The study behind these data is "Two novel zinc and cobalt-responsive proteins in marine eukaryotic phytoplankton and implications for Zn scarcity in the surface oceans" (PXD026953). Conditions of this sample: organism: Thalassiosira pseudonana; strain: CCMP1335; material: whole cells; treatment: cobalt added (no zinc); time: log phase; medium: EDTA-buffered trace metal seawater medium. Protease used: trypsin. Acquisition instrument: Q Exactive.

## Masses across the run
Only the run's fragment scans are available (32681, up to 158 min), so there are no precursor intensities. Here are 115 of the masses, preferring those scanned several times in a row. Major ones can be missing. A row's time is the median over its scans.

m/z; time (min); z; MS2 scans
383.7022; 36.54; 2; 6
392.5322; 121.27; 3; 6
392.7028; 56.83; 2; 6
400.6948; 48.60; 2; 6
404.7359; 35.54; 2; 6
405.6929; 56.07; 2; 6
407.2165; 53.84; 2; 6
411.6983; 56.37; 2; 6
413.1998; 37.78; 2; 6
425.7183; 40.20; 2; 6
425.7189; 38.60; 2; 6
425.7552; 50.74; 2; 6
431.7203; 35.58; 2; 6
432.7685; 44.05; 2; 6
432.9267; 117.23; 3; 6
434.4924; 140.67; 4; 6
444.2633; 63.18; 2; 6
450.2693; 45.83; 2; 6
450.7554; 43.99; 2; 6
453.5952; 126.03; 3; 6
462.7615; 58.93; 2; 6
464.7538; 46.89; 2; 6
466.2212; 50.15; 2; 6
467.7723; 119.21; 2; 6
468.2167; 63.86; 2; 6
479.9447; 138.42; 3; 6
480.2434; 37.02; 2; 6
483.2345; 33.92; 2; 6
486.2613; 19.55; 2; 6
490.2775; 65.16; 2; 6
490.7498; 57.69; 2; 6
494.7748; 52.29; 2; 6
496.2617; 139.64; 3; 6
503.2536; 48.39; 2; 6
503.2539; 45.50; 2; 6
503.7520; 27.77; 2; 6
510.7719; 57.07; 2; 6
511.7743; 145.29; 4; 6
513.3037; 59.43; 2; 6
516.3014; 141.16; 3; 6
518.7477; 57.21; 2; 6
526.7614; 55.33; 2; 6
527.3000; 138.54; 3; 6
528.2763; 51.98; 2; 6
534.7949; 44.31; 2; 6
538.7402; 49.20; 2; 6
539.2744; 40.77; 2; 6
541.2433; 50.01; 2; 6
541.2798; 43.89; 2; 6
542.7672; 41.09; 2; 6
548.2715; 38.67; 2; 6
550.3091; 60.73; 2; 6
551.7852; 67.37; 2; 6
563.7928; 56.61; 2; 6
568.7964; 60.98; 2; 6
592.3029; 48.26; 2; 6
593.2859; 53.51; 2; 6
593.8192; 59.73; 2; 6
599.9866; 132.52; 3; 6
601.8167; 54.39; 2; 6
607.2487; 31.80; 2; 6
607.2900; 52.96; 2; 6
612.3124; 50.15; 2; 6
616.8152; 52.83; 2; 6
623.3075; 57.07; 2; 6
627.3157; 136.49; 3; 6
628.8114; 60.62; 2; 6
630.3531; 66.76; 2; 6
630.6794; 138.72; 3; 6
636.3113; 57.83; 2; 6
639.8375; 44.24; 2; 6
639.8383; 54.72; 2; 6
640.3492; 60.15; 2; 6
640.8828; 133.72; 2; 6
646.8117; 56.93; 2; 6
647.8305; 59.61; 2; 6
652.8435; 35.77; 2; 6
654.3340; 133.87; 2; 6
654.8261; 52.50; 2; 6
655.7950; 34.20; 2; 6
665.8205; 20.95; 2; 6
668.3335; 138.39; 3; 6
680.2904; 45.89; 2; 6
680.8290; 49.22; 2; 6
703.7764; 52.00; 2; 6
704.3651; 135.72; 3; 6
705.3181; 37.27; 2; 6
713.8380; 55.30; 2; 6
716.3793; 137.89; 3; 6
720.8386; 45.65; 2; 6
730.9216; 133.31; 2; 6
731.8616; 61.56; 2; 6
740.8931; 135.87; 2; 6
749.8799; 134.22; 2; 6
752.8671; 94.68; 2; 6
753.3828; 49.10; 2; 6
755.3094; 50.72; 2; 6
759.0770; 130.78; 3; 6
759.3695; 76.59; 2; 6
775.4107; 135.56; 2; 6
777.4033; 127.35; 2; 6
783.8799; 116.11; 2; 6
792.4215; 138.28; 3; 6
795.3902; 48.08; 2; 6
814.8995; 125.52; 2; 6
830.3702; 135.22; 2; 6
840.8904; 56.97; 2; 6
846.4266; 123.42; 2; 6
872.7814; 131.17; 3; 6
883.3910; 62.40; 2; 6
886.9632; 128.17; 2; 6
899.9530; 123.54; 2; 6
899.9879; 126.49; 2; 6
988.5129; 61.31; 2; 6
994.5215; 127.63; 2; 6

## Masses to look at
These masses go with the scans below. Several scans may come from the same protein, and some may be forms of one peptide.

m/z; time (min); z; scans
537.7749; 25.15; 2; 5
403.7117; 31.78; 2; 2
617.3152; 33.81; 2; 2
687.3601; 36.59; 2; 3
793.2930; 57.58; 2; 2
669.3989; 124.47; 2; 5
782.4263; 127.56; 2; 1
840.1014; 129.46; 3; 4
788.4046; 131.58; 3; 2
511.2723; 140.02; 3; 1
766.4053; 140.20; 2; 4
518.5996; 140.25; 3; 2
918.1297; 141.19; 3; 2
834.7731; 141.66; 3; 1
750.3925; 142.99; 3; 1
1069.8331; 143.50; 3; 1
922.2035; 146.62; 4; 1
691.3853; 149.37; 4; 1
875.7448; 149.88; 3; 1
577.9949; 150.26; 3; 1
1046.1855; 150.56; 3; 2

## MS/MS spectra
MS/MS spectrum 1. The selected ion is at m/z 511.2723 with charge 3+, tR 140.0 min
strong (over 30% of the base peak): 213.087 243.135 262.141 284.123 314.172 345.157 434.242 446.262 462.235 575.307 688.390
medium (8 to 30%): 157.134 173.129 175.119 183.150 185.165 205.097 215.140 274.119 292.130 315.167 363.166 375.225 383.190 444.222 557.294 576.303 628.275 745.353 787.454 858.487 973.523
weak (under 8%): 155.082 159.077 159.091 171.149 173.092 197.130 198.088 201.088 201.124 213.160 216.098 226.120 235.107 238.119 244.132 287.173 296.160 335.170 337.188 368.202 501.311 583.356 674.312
Ions assigned:
ion	m/z
int(SA)	159.08
int(EA-CO)	173.09
int(VI-CO)	185.17
int(VP)	197.13
int(GSA-H2O)	198.09
int(EA)	201.09
b2	205.10
int(PD)	213.09
int(VI)	213.16
int(IE-CO)	215.14
int(GSA)	216.10
int(IE)	243.14
y2-H2O	244.13
y2	262.14
b3-H2O	274.12
int(PDA)	284.12
b3	292.13
int(IEA-H2O)	296.16
int(IEA)	314.17
int(GSAV)	315.17
a4	335.17
b4-H2O	345.16
b4	363.17
y3	375.23
a5	434.24
b5-H2O	444.22
y4	446.26
b5	462.24
y5-H2O	557.29
y5	575.31
b7	674.31
y6	688.39
b8	745.35
y7	787.45
y8	858.49
y9	973.52
Best candidate: FGSAVPDAVIEALDK
ID confidence: 99%
From: Acetyl-coa carboxylase (ACC, B5YMF5, Thalassiosira pseudonana)

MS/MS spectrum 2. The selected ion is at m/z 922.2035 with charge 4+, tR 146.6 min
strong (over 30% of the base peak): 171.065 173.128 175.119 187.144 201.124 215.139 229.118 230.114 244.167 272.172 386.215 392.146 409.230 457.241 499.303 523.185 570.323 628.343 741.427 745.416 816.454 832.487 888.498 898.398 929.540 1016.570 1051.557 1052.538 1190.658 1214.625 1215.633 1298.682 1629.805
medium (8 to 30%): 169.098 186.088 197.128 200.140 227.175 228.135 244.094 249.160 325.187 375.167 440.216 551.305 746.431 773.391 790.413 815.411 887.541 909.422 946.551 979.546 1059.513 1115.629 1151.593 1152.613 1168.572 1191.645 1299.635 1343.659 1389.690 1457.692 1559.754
Ions assigned:
ion	m/z
int(TV-CO)	173.13
y1	175.12
int(QG)	186.09
a2	187.14
b2-H2O	197.13
int(NI-CO)	200.14
int(TV)	201.12
b2	215.14
int(NI)	228.14
int(VE)	229.12
int(TQ)	230.11
int(NE)	244.09
y2	272.17
b3-H2O	325.19
y3	386.22
b4-NH3	440.22
b4	457.24
y4	499.30
b5	570.32
y5	628.34
y6	741.43
b7-NH3	773.39
b7	790.41
y13^2	815.41
y7	888.50
y8	1051.56
y9	1214.63
y9 13C	1215.63
y10	1343.66
y11	1457.69
y13	1629.81
Best candidate: LTQNIGYQGAGTVEYLYNAATNEYYFLELNPR
ID confidence: 99%
From: Acetyl-coa carboxylase (ACC, B5YMF5, Thalassiosira pseudonana)

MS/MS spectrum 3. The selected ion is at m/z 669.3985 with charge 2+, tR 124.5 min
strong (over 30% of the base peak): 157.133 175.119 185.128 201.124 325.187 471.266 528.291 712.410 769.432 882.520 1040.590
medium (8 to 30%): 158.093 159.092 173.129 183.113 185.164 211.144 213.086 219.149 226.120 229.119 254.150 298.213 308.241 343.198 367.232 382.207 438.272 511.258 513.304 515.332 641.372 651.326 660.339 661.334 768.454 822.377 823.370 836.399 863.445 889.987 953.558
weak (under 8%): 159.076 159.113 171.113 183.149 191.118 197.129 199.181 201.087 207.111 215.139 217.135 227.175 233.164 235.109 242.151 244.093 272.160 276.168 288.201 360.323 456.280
Ions assigned:
ion	m/z
a2	157.13
y1-NH3	158.09
int(SA)	159.08
int(LG)	171.11
int(IS-CO)	173.13
y1	175.12
int(IS-H2O)	183.11
b2	185.13
int(LI-CO)	199.18
int(IS)	201.12
int(GPA)	226.12
int(LI)	227.18
int(ALG)	242.15
int(ISA-H2O)	254.15
int(ISA)	272.16
b3	298.21
b4-H2O	367.23
b5-H2O	438.27
b5	456.28
y4	471.27
y5-NH3	511.26
y5	528.29
y6	641.37
y7	712.41
y8	769.43
y9	882.52
y10	953.56
y11	1040.59
Best candidate: ALISALGALGPAQR
ID confidence: 99%
From: Ca2+-dependent membrane-binding protein annexin (THAPSDRAFT_268316, B8BV10, Thalassiosira pseudonana)

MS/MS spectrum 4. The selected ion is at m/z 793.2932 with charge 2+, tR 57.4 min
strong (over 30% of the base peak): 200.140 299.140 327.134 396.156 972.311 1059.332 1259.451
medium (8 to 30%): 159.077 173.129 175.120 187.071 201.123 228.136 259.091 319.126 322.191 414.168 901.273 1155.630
Ions assigned:
ion	m/z
int(SA)	159.08
int(SI-CO)	173.13
int(DA)	187.07
int(SI)	201.12
y2-H2O	259.09
a2	299.14
b2	327.13
b3-H2O	396.16
b3	414.17
y8	901.27
y9	972.31
y10	1059.33
y12	1259.45
Best candidate: YYSISAGDDEDAEE with a sodium ion in place of a proton (+21.982 Da) (unlocalised)
ID confidence: 40%
Other possibilities: something unlisted (60%)
From: Large ribosomal subunit protein eL22 (RL22, B8C5H1, Thalassiosira pseudonana), if the peptide is right

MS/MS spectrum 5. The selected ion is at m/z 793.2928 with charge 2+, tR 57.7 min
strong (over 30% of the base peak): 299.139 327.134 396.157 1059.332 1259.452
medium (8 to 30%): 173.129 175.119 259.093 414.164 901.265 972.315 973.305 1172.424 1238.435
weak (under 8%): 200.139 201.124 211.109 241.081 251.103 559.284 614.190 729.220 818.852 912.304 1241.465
Ions assigned:
ion	m/z
int(SI-CO)	173.13
int(SI)	201.12
int(YS)	251.10
y2-H2O	259.09
a2	299.14
b2	327.13
b3-H2O	396.16
b3	414.16
y5	614.19
y6	729.22
y8	901.27
y9	972.32
y10	1059.33
y11	1172.42
b11	1238.44
y12	1259.45
Best candidate: YYSISAGDDEDAEE, carrying a sodium ion in place of a proton (+21.982 Da) at an undetermined site
ID confidence: 90%
From: Large ribosomal subunit protein eL22 (RL22, B8C5H1, Thalassiosira pseudonana)

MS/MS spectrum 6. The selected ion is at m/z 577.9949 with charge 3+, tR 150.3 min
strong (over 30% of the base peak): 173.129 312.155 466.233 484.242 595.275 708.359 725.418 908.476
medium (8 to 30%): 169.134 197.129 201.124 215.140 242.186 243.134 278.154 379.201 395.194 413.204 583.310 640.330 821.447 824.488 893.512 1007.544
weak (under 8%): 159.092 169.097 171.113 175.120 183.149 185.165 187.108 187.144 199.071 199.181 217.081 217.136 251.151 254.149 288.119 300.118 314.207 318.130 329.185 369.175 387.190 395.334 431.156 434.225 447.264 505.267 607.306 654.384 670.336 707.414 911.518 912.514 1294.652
Ions assigned:
ion	m/z
int(VS-H2O)	169.10
int(PV-CO)	169.13
int(AV)	171.11
int(SI-CO)	173.13
int(VS)	187.11
int(PV)	197.13
int(DT-H2O)	199.07
int(SI)	201.12
int(IE-CO)	215.14
int(DT)	217.08
b2	242.19
int(IE)	243.13
y2	278.15
int(DTA)	288.12
int(EST-H2O)	300.12
int(PVD)	312.16
int(SII)	314.21
int(EST)	318.13
y3	379.20
int(VDTA)	387.19
int(PVDT)	413.20
y4	466.23
int(PVDTA)	484.24
int(PVDTAV)	583.31
y5	595.28
b6	654.38
b7-H2O	707.41
y6	708.36
b7	725.42
y7	821.45
b8	824.49
b9-H2O	893.51
y8	908.48
b9	911.52
b9 13C	912.51
y9	1007.54
y12	1294.65
Best candidate: LKPVDTAVSIIESTMK
ID confidence: 90%
From: Ca2+-dependent membrane-binding protein annexin (THAPSDRAFT_268316, B8BV10, Thalassiosira pseudonana)

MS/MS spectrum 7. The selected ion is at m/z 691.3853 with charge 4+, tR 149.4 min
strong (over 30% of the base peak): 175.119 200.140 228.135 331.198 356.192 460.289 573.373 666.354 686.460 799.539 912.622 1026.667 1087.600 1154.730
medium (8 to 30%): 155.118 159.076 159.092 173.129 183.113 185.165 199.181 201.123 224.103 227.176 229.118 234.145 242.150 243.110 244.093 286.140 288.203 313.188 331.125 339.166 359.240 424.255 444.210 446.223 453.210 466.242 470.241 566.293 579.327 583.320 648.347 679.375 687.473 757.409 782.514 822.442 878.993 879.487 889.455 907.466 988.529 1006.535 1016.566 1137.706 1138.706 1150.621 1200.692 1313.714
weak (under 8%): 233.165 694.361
Ions assigned:
ion	m/z
y2	234.15
int(AGD)	244.09
int(GDL)	286.14
y3-H2O	313.19
int(SAGD)	331.13
y3	331.20
y4	446.22
b4	466.24
b5	579.33
b6-H2O	648.35
b6	666.35
y16^2	822.44
y17^2	878.99
y17^2 13C	879.49
b9-H2O	889.46
b9	907.47
b10-H2O	988.53
b10	1006.54
y9	1016.57
y10	1087.60
b23-NH3^2	1150.62
y11	1200.69
Best candidate: ITHNLSPGSVISAGDLLASLELKDPSK
ID confidence: 90%
From: Acetyl-coa carboxylase (ACC, B5YMF5, Thalassiosira pseudonana)

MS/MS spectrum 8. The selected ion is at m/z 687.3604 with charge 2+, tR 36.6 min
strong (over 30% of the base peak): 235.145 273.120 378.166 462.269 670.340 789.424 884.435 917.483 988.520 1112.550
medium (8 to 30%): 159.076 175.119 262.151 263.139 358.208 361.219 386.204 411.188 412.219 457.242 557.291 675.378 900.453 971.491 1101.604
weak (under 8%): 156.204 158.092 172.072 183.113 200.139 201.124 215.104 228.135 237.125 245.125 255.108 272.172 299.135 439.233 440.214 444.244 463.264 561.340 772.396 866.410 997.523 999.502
Ions assigned:
ion	m/z
y1-NH3	158.09
b2	159.08
int(GN)	172.07
y1	175.12
int(VT-H2O)	183.11
int(NL-CO)	200.14
int(VT)	201.12
int(NL)	228.14
a3	245.13
b3-H2O	255.11
y2	262.15
b3	273.12
a4	358.21
y3	361.22
b4	386.20
b5-H2O	439.23
b5-NH3	440.21
b5	457.24
y4	462.27
y5	561.34
y6	675.38
y7-NH3	772.40
y7	789.42
y8-NH3	900.45
y8	917.48
y9-NH3	971.49
y9	988.52
y10	1101.60
Best candidate: TGNLAQNNVTVSR
ID confidence: 99%
From: Large ribosomal subunit protein eL22 (RL22, B8C5H1, Thalassiosira pseudonana)

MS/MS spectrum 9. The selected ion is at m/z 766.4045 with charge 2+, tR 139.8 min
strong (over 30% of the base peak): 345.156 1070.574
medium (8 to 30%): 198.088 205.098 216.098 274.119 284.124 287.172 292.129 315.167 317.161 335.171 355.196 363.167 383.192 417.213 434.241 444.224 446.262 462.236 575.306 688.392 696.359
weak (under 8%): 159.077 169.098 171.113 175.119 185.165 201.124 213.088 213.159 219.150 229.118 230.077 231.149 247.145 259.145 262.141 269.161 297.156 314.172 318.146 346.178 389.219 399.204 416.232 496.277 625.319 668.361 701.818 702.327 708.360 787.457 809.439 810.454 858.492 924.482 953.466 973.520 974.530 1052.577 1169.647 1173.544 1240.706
Same neutral mass as scan 1, at another charge and at about the same time. The peaks in common include that scan's b5, y2, y4, y5, y6, y7, y8 and y9.
Ions assigned:
ion	m/z
int(SA)	159.08
int(AV)	171.11
int(VI-CO)	185.17
int(GSA-H2O)	198.09
int(LD-CO)	201.12
b2	205.10
int(PD)	213.09
int(VI)	213.16
int(GSA)	216.10
int(LD)	229.12
y2	262.14
b3-H2O	274.12
int(PDA)	284.12
b3	292.13
int(IEA)	314.17
int(GSAV)	315.17
a4	335.17
b4-H2O	345.16
int(SAVP)	355.20
b4	363.17
int(AVPD)	383.19
a5	434.24
b5-H2O	444.22
y4	446.26
b5	462.24
int(PDAVI)	496.28
y5	575.31
int(PDAVIE)	625.32
y6	688.39
y7	787.46
y8	858.49
y9	973.52
y9 13C	974.53
y10	1070.57
y11	1169.65
Best candidate: FGSAVPDAVIEALDK
ID confidence: 99%
From: Acetyl-coa carboxylase (ACC, B5YMF5, Thalassiosira pseudonana)

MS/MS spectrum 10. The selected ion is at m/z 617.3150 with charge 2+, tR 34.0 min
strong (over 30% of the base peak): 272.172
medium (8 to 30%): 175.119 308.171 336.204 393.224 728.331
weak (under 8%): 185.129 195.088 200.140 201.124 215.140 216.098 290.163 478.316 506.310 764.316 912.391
Ions assigned:
ion	m/z
y1	175.12
int(HG)	195.09
y2	272.17
int(HGI)	308.17
b3	336.20
b4	393.22
a5	478.32
b5	506.31
Best candidate: VVHGIPEDDPR
ID confidence: 99%
From: H(+)-exporting diphosphatase (THAPSDRAFT_39520, B8BUE1, Thalassiosira pseudonana)

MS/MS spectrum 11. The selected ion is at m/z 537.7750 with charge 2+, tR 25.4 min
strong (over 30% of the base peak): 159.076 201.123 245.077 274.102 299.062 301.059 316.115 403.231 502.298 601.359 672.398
Ions assigned:
ion	m/z
b2	159.08
int(DE)	245.08
b3	274.10
int(ADE)	316.12
y4	403.23
y5	502.30
y6	601.36
y7	672.40
Best candidate: SADEAVVAANK
ID confidence: 99%
From: Acetyl-coa carboxylase (ACC, B5YMF5, Thalassiosira pseudonana)

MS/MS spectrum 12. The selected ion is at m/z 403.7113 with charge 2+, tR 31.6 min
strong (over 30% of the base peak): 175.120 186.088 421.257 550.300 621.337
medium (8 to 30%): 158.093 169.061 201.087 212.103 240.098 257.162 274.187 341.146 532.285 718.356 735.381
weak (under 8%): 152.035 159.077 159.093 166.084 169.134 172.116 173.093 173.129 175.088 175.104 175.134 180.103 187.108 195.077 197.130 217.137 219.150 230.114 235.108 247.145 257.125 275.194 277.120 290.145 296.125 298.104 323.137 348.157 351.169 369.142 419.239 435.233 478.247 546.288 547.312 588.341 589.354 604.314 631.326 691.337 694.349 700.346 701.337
Ions assigned:
ion	m/z
a2	158.09
b2-NH3	169.06
int(AE-CO)	173.09
y1	175.12
b2	186.09
int(AE)	201.09
int(FV-CO)	219.15
b3-NH3	240.10
int(FV)	247.15
b3	257.13
y2-NH3	257.16
y2	274.19
int(EF)	277.12
int(AEF)	348.16
b4-NH3	369.14
y3	421.26
y4-H2O	532.29
y4	550.30
y5-NH3	604.31
y5	621.34
y6-NH3	718.36
y6	735.38
Best candidate: ANAEFVR
ID confidence: 99%
From: Acetyl-coa carboxylase (ACC, B5YMF5, Thalassiosira pseudonana)

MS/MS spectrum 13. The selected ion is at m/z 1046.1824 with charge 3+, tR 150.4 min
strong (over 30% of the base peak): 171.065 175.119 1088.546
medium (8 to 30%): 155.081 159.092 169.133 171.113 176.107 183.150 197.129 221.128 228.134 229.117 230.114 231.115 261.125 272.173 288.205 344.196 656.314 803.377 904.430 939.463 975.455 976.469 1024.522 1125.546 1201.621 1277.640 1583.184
Ions assigned:
ion	m/z
y1	175.12
a2	221.13
b2-H2O	231.12
b3-H2O	344.20
y6	656.31
y7	803.38
y8	904.43
y9	975.46
y10	1088.55
y11	1201.62
Best candidate: FTLDGNTIDAEVTQTAEGALLATFGGETHR picked at isotope +1
ID confidence: 60%
Other possibilities: something unlisted (40%)
From: Acetyl-coa carboxylase (ACC, B5YMF5, Thalassiosira pseudonana), if the peptide is right

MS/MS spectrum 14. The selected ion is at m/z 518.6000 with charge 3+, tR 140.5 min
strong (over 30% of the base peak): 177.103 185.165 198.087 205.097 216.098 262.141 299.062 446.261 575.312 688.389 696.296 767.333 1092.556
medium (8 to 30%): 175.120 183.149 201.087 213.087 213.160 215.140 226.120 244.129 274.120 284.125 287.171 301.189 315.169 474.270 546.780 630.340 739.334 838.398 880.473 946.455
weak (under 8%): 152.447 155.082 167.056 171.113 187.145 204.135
Against scan 1, this peptide measures about 21.98 Da heavier. Shared peaks include that scan's b2, y2, y4 and y6. Shifted by that mass: scan 1's b7 to 696.30, b8 to 767.33.
Ions assigned:
ion	m/z
int(AV)	171.11
a2	177.10
int(VI-CO)	185.17
int(GSA-H2O)	198.09
int(EA)	201.09
b2	205.10
int(VI)	213.16
int(GSA)	216.10
y2-H2O	244.13
y2	262.14
b3-H2O	274.12
int(GSAV)	315.17
y4	446.26
y10^2	546.78
y6	688.39
b7	696.30
a8	739.33
b8	767.33
y10	1092.56
Best candidate: FGSAVPDAVIEALDK and a sodium ion in place of a proton (+21.982 Da), position not fixed by the fragments
ID confidence: 90%
From: Acetyl-coa carboxylase (ACC, B5YMF5, Thalassiosira pseudonana)

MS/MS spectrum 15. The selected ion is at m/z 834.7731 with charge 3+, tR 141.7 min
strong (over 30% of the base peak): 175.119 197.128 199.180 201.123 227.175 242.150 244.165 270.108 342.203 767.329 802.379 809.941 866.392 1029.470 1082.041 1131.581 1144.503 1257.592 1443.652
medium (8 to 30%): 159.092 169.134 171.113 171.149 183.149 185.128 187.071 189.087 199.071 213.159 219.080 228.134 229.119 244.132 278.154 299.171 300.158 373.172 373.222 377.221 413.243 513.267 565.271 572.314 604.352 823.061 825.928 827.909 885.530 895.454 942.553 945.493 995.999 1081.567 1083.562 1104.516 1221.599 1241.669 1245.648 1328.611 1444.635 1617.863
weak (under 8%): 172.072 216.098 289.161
Ions assigned:
ion	m/z
b3	242.15
y2	278.15
y3	377.22
b6	513.27
y5	604.35
y8	885.53
y17^2	895.45
y9	942.55
y12	1245.65
y15	1617.86
Best candidate: AAVVGDTVGDPFKDTSGPALNIVMK
ID confidence: 90%
From: H(+)-exporting diphosphatase (THAPSDRAFT_39520, B8BUE1, Thalassiosira pseudonana)

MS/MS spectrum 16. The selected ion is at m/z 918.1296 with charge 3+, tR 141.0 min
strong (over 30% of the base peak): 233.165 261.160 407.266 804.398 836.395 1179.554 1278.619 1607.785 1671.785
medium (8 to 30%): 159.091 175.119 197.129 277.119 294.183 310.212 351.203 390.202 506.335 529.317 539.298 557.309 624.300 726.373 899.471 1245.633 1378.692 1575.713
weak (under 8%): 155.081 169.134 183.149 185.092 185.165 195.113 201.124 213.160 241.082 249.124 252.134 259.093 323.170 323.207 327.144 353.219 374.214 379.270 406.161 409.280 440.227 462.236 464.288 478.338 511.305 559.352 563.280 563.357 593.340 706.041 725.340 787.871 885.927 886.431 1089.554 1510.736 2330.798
Ions assigned:
ion	m/z
y1	175.12
a2	233.17
int(GPP)	252.13
b2	261.16
int(PPV)	294.18
int(PVI)	310.21
int(GPPV)	351.20
y3	374.21
b3	390.20
int(FEE)	406.16
int(PPVI)	407.27
int(PVIV)	409.28
int(PPVIV)	506.34
y10^2	624.30
y13^2	787.87
y14-CH4SO^2	804.40
y14^2	836.40
y15^2	885.93
y15^2 13C	886.43
y13-CH4SO	1510.74
y14-CH4SO	1607.79
y14	1671.79
Best candidate: IFEEGPPVIVPPETFHEM(ox)ELAAQR
ID confidence: 90%
From: Acetyl-coa carboxylase (ACC, B5YMF5, Thalassiosira pseudonana)

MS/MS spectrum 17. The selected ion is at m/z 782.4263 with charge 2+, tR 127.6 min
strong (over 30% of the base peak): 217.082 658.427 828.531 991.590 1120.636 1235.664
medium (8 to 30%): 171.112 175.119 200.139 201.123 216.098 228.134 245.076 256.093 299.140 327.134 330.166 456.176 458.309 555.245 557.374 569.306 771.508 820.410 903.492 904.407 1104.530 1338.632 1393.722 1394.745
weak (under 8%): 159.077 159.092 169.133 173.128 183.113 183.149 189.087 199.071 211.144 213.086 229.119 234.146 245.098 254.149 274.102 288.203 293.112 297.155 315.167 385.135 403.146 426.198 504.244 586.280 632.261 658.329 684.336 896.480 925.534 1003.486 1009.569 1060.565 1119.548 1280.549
Ions assigned:
ion	m/z
int(GT)	159.08
b2	171.11
int(TV-CO)	173.13
y1	175.12
int(TV-H2O)	183.11
int(TD-CO)	189.09
int(TD-H2O)	199.07
a3	200.14
int(TV)	201.12
int(TD)	217.08
b3	228.13
int(DE)	245.08
int(GTD-H2O)	256.09
int(GTD)	274.10
y2	288.20
int(EY)	293.11
int(GTDE)	403.15
b5-H2O	426.20
y4	458.31
b6-H2O	555.25
y5	557.37
y6	658.43
y7	771.51
y8	828.53
y9	991.59
y10	1120.64
y11	1235.66
y13	1393.72
Best candidate: GIGTDEYGLTVAVLR
ID confidence: 99%
From: Ca2+-dependent membrane-binding protein annexin (THAPSDRAFT_268316, B8BV10, Thalassiosira pseudonana)
Probably mixed in: NISFTVWDVGGQDK/2 at m/z 783.38, with b3 315.17, y5 504.24, y9 1003.49, y10 1104.53, b10 1119.55, y12 1338.63

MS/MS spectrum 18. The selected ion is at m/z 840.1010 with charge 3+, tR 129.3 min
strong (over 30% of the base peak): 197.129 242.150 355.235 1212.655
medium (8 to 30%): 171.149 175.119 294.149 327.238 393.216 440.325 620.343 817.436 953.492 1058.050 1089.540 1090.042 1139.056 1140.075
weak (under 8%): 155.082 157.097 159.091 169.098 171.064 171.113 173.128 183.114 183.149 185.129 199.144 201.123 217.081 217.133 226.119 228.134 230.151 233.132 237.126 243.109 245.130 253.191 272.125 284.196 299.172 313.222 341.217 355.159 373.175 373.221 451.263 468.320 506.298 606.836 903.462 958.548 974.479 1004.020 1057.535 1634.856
Relative to scan 15, the neutral mass is about 15.98 Da heavier. The peaks in common include scan 15's b3. Shifted by that mass, divided by the ion's charge: that scan's y3 to 393.22, y5 to 620.34, y9 to 958.55, y17^2 to 903.46.
Ions assigned:
ion	m/z
int(GPA)	226.12
y2-CH4SO	230.15
b3	242.15
int(VGD)	272.13
y2	294.15
int(ALN)	299.17
a4	313.22
b4	341.22
int(VGDT)	373.18
int(PFK)	373.22
y3	393.22
y8^2	451.26
y4	506.30
y5	620.34
y15^2	817.44
y17^2	903.46
y9	958.55
y21-CH4SO^2	1057.54
y21^2	1089.54
y21^2 13C	1090.04
Best candidate: AAVVGDTVGDPFKDTSGPALNIVM(ox)K
ID confidence: 90%
From: H(+)-exporting diphosphatase (THAPSDRAFT_39520, B8BUE1, Thalassiosira pseudonana)

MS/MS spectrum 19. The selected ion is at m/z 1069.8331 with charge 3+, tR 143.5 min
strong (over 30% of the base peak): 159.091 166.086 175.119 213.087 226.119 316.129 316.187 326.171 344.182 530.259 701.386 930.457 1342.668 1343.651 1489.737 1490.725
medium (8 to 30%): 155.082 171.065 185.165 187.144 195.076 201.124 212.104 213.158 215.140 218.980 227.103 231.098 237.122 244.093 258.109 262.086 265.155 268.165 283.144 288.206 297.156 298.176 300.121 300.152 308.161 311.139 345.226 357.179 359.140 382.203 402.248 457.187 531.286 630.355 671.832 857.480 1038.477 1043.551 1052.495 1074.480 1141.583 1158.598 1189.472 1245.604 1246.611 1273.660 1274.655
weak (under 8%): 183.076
Ions assigned:
ion	m/z
imm W	159.09
y1	175.12
int(SL)	201.12
b2-H2O	213.09
int(PQ)	226.12
b2	231.10
int(EN)	244.09
y2	288.21
int(PQA)	297.16
int(PSD)	300.12
a3	316.19
b3-H2O	326.17
b3	344.18
int(ENI)	357.18
y3	402.25
int(PQAC(cam))	457.19
b4	530.26
y4	531.29
y5	630.36
y12^2	671.83
y6	701.39
y8	930.46
y9	1043.55
y10	1158.60
y11	1245.60
b10	1246.61
y12	1342.67
y13	1489.74
Best candidate: (ac)-TSLWPQAC(cam)LFGNDADFPSDINDAVENIR
ID confidence: 99%
From: Ca2+-dependent membrane-binding protein annexin (THAPSDRAFT_268316, B8BV10, Thalassiosira pseudonana)

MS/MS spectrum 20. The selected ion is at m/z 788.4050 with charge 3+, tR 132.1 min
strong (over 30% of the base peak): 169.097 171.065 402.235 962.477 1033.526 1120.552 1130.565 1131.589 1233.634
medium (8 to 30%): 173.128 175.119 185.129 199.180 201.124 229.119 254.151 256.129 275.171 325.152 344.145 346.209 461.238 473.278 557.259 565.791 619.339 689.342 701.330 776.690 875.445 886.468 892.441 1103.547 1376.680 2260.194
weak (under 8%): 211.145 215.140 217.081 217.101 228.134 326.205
Ions assigned:
ion	m/z
int(PA)	169.10
int(SL-CO)	173.13
int(SL)	201.12
int(IP)	211.15
int(LD)	229.12
int(PAS)	256.13
y2	275.17
int(DID)	344.15
y3	346.21
y4	461.24
int(PASSVD)	557.26
y11^2	565.79
b5	619.34
y6	689.34
y8	875.45
b8	892.44
y9	962.48
y10	1033.53
b10	1120.55
y11	1130.57
b11	1233.63
Best candidate: KIETFEGSLDIPASSVDIDAQK
ID confidence: 99%
From: Acetyl-coa carboxylase (ACC, B5YMF5, Thalassiosira pseudonana)

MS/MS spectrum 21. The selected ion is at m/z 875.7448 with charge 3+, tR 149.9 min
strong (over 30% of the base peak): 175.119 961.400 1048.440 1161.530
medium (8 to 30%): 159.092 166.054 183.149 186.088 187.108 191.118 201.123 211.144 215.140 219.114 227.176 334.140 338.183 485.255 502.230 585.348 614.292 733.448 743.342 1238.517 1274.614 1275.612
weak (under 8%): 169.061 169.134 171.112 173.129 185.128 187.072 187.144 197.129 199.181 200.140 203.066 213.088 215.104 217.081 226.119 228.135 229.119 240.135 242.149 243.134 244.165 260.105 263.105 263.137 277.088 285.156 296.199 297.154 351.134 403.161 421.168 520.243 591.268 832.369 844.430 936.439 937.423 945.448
Ions assigned:
ion	m/z
int(VT-CO)	173.13
y1	175.12
int(AD)	187.07
int(SV)	187.11
a2	191.12
int(LL-CO)	199.18
int(VT)	201.12
int(DS)	203.07
int(TD)	217.08
b2	219.11
int(LL)	227.18
int(DL)	229.12
y3^2	243.13
int(FD)	263.11
b3	334.14
y2	338.18
b4-H2O	403.16
b4	421.17
y3	485.26
b5-H2O	502.23
b5	520.24
y4	614.29
y5	743.34
y17-H2O^2	936.44
y17^2	945.45
y7	961.40
y8	1048.44
y9	1161.53
b13	1238.52
y10	1274.61
y10 13C	1275.61
Best candidate: AFDSVTDSTGAADLLISSMEEFYR
ID confidence: 90%
From: Acetyl-coa carboxylase (ACC, B5YMF5, Thalassiosira pseudonana)

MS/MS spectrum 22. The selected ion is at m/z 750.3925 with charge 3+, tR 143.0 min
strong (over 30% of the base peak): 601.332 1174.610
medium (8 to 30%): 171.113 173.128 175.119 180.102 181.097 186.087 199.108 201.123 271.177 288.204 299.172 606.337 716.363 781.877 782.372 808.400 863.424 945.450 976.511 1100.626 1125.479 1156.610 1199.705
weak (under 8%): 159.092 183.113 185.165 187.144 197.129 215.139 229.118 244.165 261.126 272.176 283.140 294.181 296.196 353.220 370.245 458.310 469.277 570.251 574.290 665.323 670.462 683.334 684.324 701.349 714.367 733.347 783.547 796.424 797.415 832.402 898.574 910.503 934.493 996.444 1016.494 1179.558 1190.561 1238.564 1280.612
Ions assigned:
ion	m/z
int(PT-CO)	171.11
a2	173.13
y1	175.12
int(PT-H2O)	181.10
b2-H2O	183.11
int(TI-CO)	187.14
int(TI-H2O)	197.13
int(PT)	199.11
b2	201.12
int(TI)	215.14
int(LD)	229.12
int(LM(ox))	261.13
y2-NH3	271.18
y2	288.20
b3-H2O	296.20
int(PTIFD)	574.29
y5	601.33
b7-H2O	683.33
b7-NH3	684.32
b7	701.35
y6	716.36
b8-H2O	796.42
b8-NH3	797.42
y7	863.42
b9-NH3	910.50
y8	976.51
y10-H2O	1156.61
y10	1174.61
Best candidate: LSLDGNTILM(ox)PTIFDPSELR picked at isotope +1
ID confidence: 90%
From: Acetyl-coa carboxylase (ACC, B5YMF5, Thalassiosira pseudonana)

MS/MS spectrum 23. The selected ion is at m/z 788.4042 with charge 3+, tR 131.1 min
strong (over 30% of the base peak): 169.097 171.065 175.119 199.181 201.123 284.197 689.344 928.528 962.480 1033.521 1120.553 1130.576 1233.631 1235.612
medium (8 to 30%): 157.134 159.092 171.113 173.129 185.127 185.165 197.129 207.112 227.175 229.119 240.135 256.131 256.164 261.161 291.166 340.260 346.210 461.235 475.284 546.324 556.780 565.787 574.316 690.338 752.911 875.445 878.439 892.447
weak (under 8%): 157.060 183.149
Same precursor as scan 20. The peaks in common include scan 20's y3, y4, y6, y8, y9, y10, y11 and y11^2.
Ions assigned:
ion	m/z
int(PA)	169.10
int(SL-CO)	173.13
int(SL)	201.12
int(LD)	229.12
int(PAS)	256.13
y3	346.21
y4	461.24
y11-H2O^2	556.78
y11^2	565.79
y5	574.32
y6	689.34
y8	875.45
b8	892.45
y9	962.48
y10	1033.52
b10	1120.55
y11	1130.58
b11	1233.63
Best candidate: KIETFEGSLDIPASSVDIDAQK
ID confidence: 90%
From: Acetyl-coa carboxylase (ACC, B5YMF5, Thalassiosira pseudonana)

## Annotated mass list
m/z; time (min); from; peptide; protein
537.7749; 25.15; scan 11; SADEAVVAANK; ACC
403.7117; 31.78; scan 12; ANAEFVR; ACC
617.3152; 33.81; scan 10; VVHGIPEDDPR; H(+)-exporting diphosphatase (B8BUE1)
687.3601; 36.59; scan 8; TGNLAQNNVTVSR; RL22
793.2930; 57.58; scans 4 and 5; YYSISAGDDEDAEE plus a sodium ion in place of a proton (+21.982 Da), site not determined; RL22
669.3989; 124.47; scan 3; ALISALGALGPAQR; Ca2+-dependent membrane-binding protein annexin (B8BV10)
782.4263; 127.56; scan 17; GIGTDEYGLTVAVLR; Ca2+-dependent membrane-binding protein annexin (B8BV10)
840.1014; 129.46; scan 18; AAVVGDTVGDPFKDTSGPALNIVM(ox)K; H(+)-exporting diphosphatase (B8BUE1)
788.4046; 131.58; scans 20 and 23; KIETFEGSLDIPASSVDIDAQK; ACC
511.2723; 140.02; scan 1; FGSAVPDAVIEALDK; ACC
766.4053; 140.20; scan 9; FGSAVPDAVIEALDK; ACC
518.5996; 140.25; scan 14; FGSAVPDAVIEALDK + a sodium ion in place of a proton (+21.982 Da) (site open); ACC
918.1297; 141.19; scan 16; IFEEGPPVIVPPETFHEM(ox)ELAAQR; ACC
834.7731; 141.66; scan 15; AAVVGDTVGDPFKDTSGPALNIVMK; H(+)-exporting diphosphatase (B8BUE1)
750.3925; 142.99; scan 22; LSLDGNTILM(ox)PTIFDPSELR picked at isotope +1; ACC
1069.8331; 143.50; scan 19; (ac)-TSLWPQAC(cam)LFGNDADFPSDINDAVENIR; Ca2+-dependent membrane-binding protein annexin (B8BV10)
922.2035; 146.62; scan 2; LTQNIGYQGAGTVEYLYNAATNEYYFLELNPR; ACC
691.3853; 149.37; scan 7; ITHNLSPGSVISAGDLLASLELKDPSK; ACC
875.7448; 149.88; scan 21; AFDSVTDSTGAADLLISSMEEFYR; ACC
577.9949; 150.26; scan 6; LKPVDTAVSIIESTMK; Ca2+-dependent membrane-binding protein annexin (B8BV10)
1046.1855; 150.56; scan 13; FTLDGNTIDAEVTQTAEGALLATFGGETHR picked at isotope +1 (uncertain); ACC, if the peptide is right

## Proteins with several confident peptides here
- Scans 1, 2, 7, 9, 11, 12, 14, 16, 20, 21, 22 and 23: 9 peptides of Acetyl-coa carboxylase (ACC, B5YMF5, Thalassiosira pseudonana). These scans cover residues 142-148, 272-282, 368-423, 719-738, 782-808, 811-832, 852-875 and 934-948 of its 2088 residues. Scan 13 may belong here too.
- Scans 3, 6, 17 and 19: 4 peptides of Ca2+-dependent membrane-binding protein annexin (THAPSDRAFT_268316, B8BV10, Thalassiosira pseudonana). These scans cover residues 2-29, 41-54 and 247-277 of its 323 residues.
- Scans 5 and 8: 2 peptides of Large ribosomal subunit protein eL22 (RL22, B8C5H1, Thalassiosira pseudonana). These scans cover residues 46-58 and 109-122 of its 122 residues. Scan 4 may belong here too.
- Scans 10, 15 and 18: 2 peptides of H(+)-exporting diphosphatase (THAPSDRAFT_39520, B8BUE1, Thalassiosira pseudonana). These scans cover residues 155-165 and 619-643 of its 668 residues.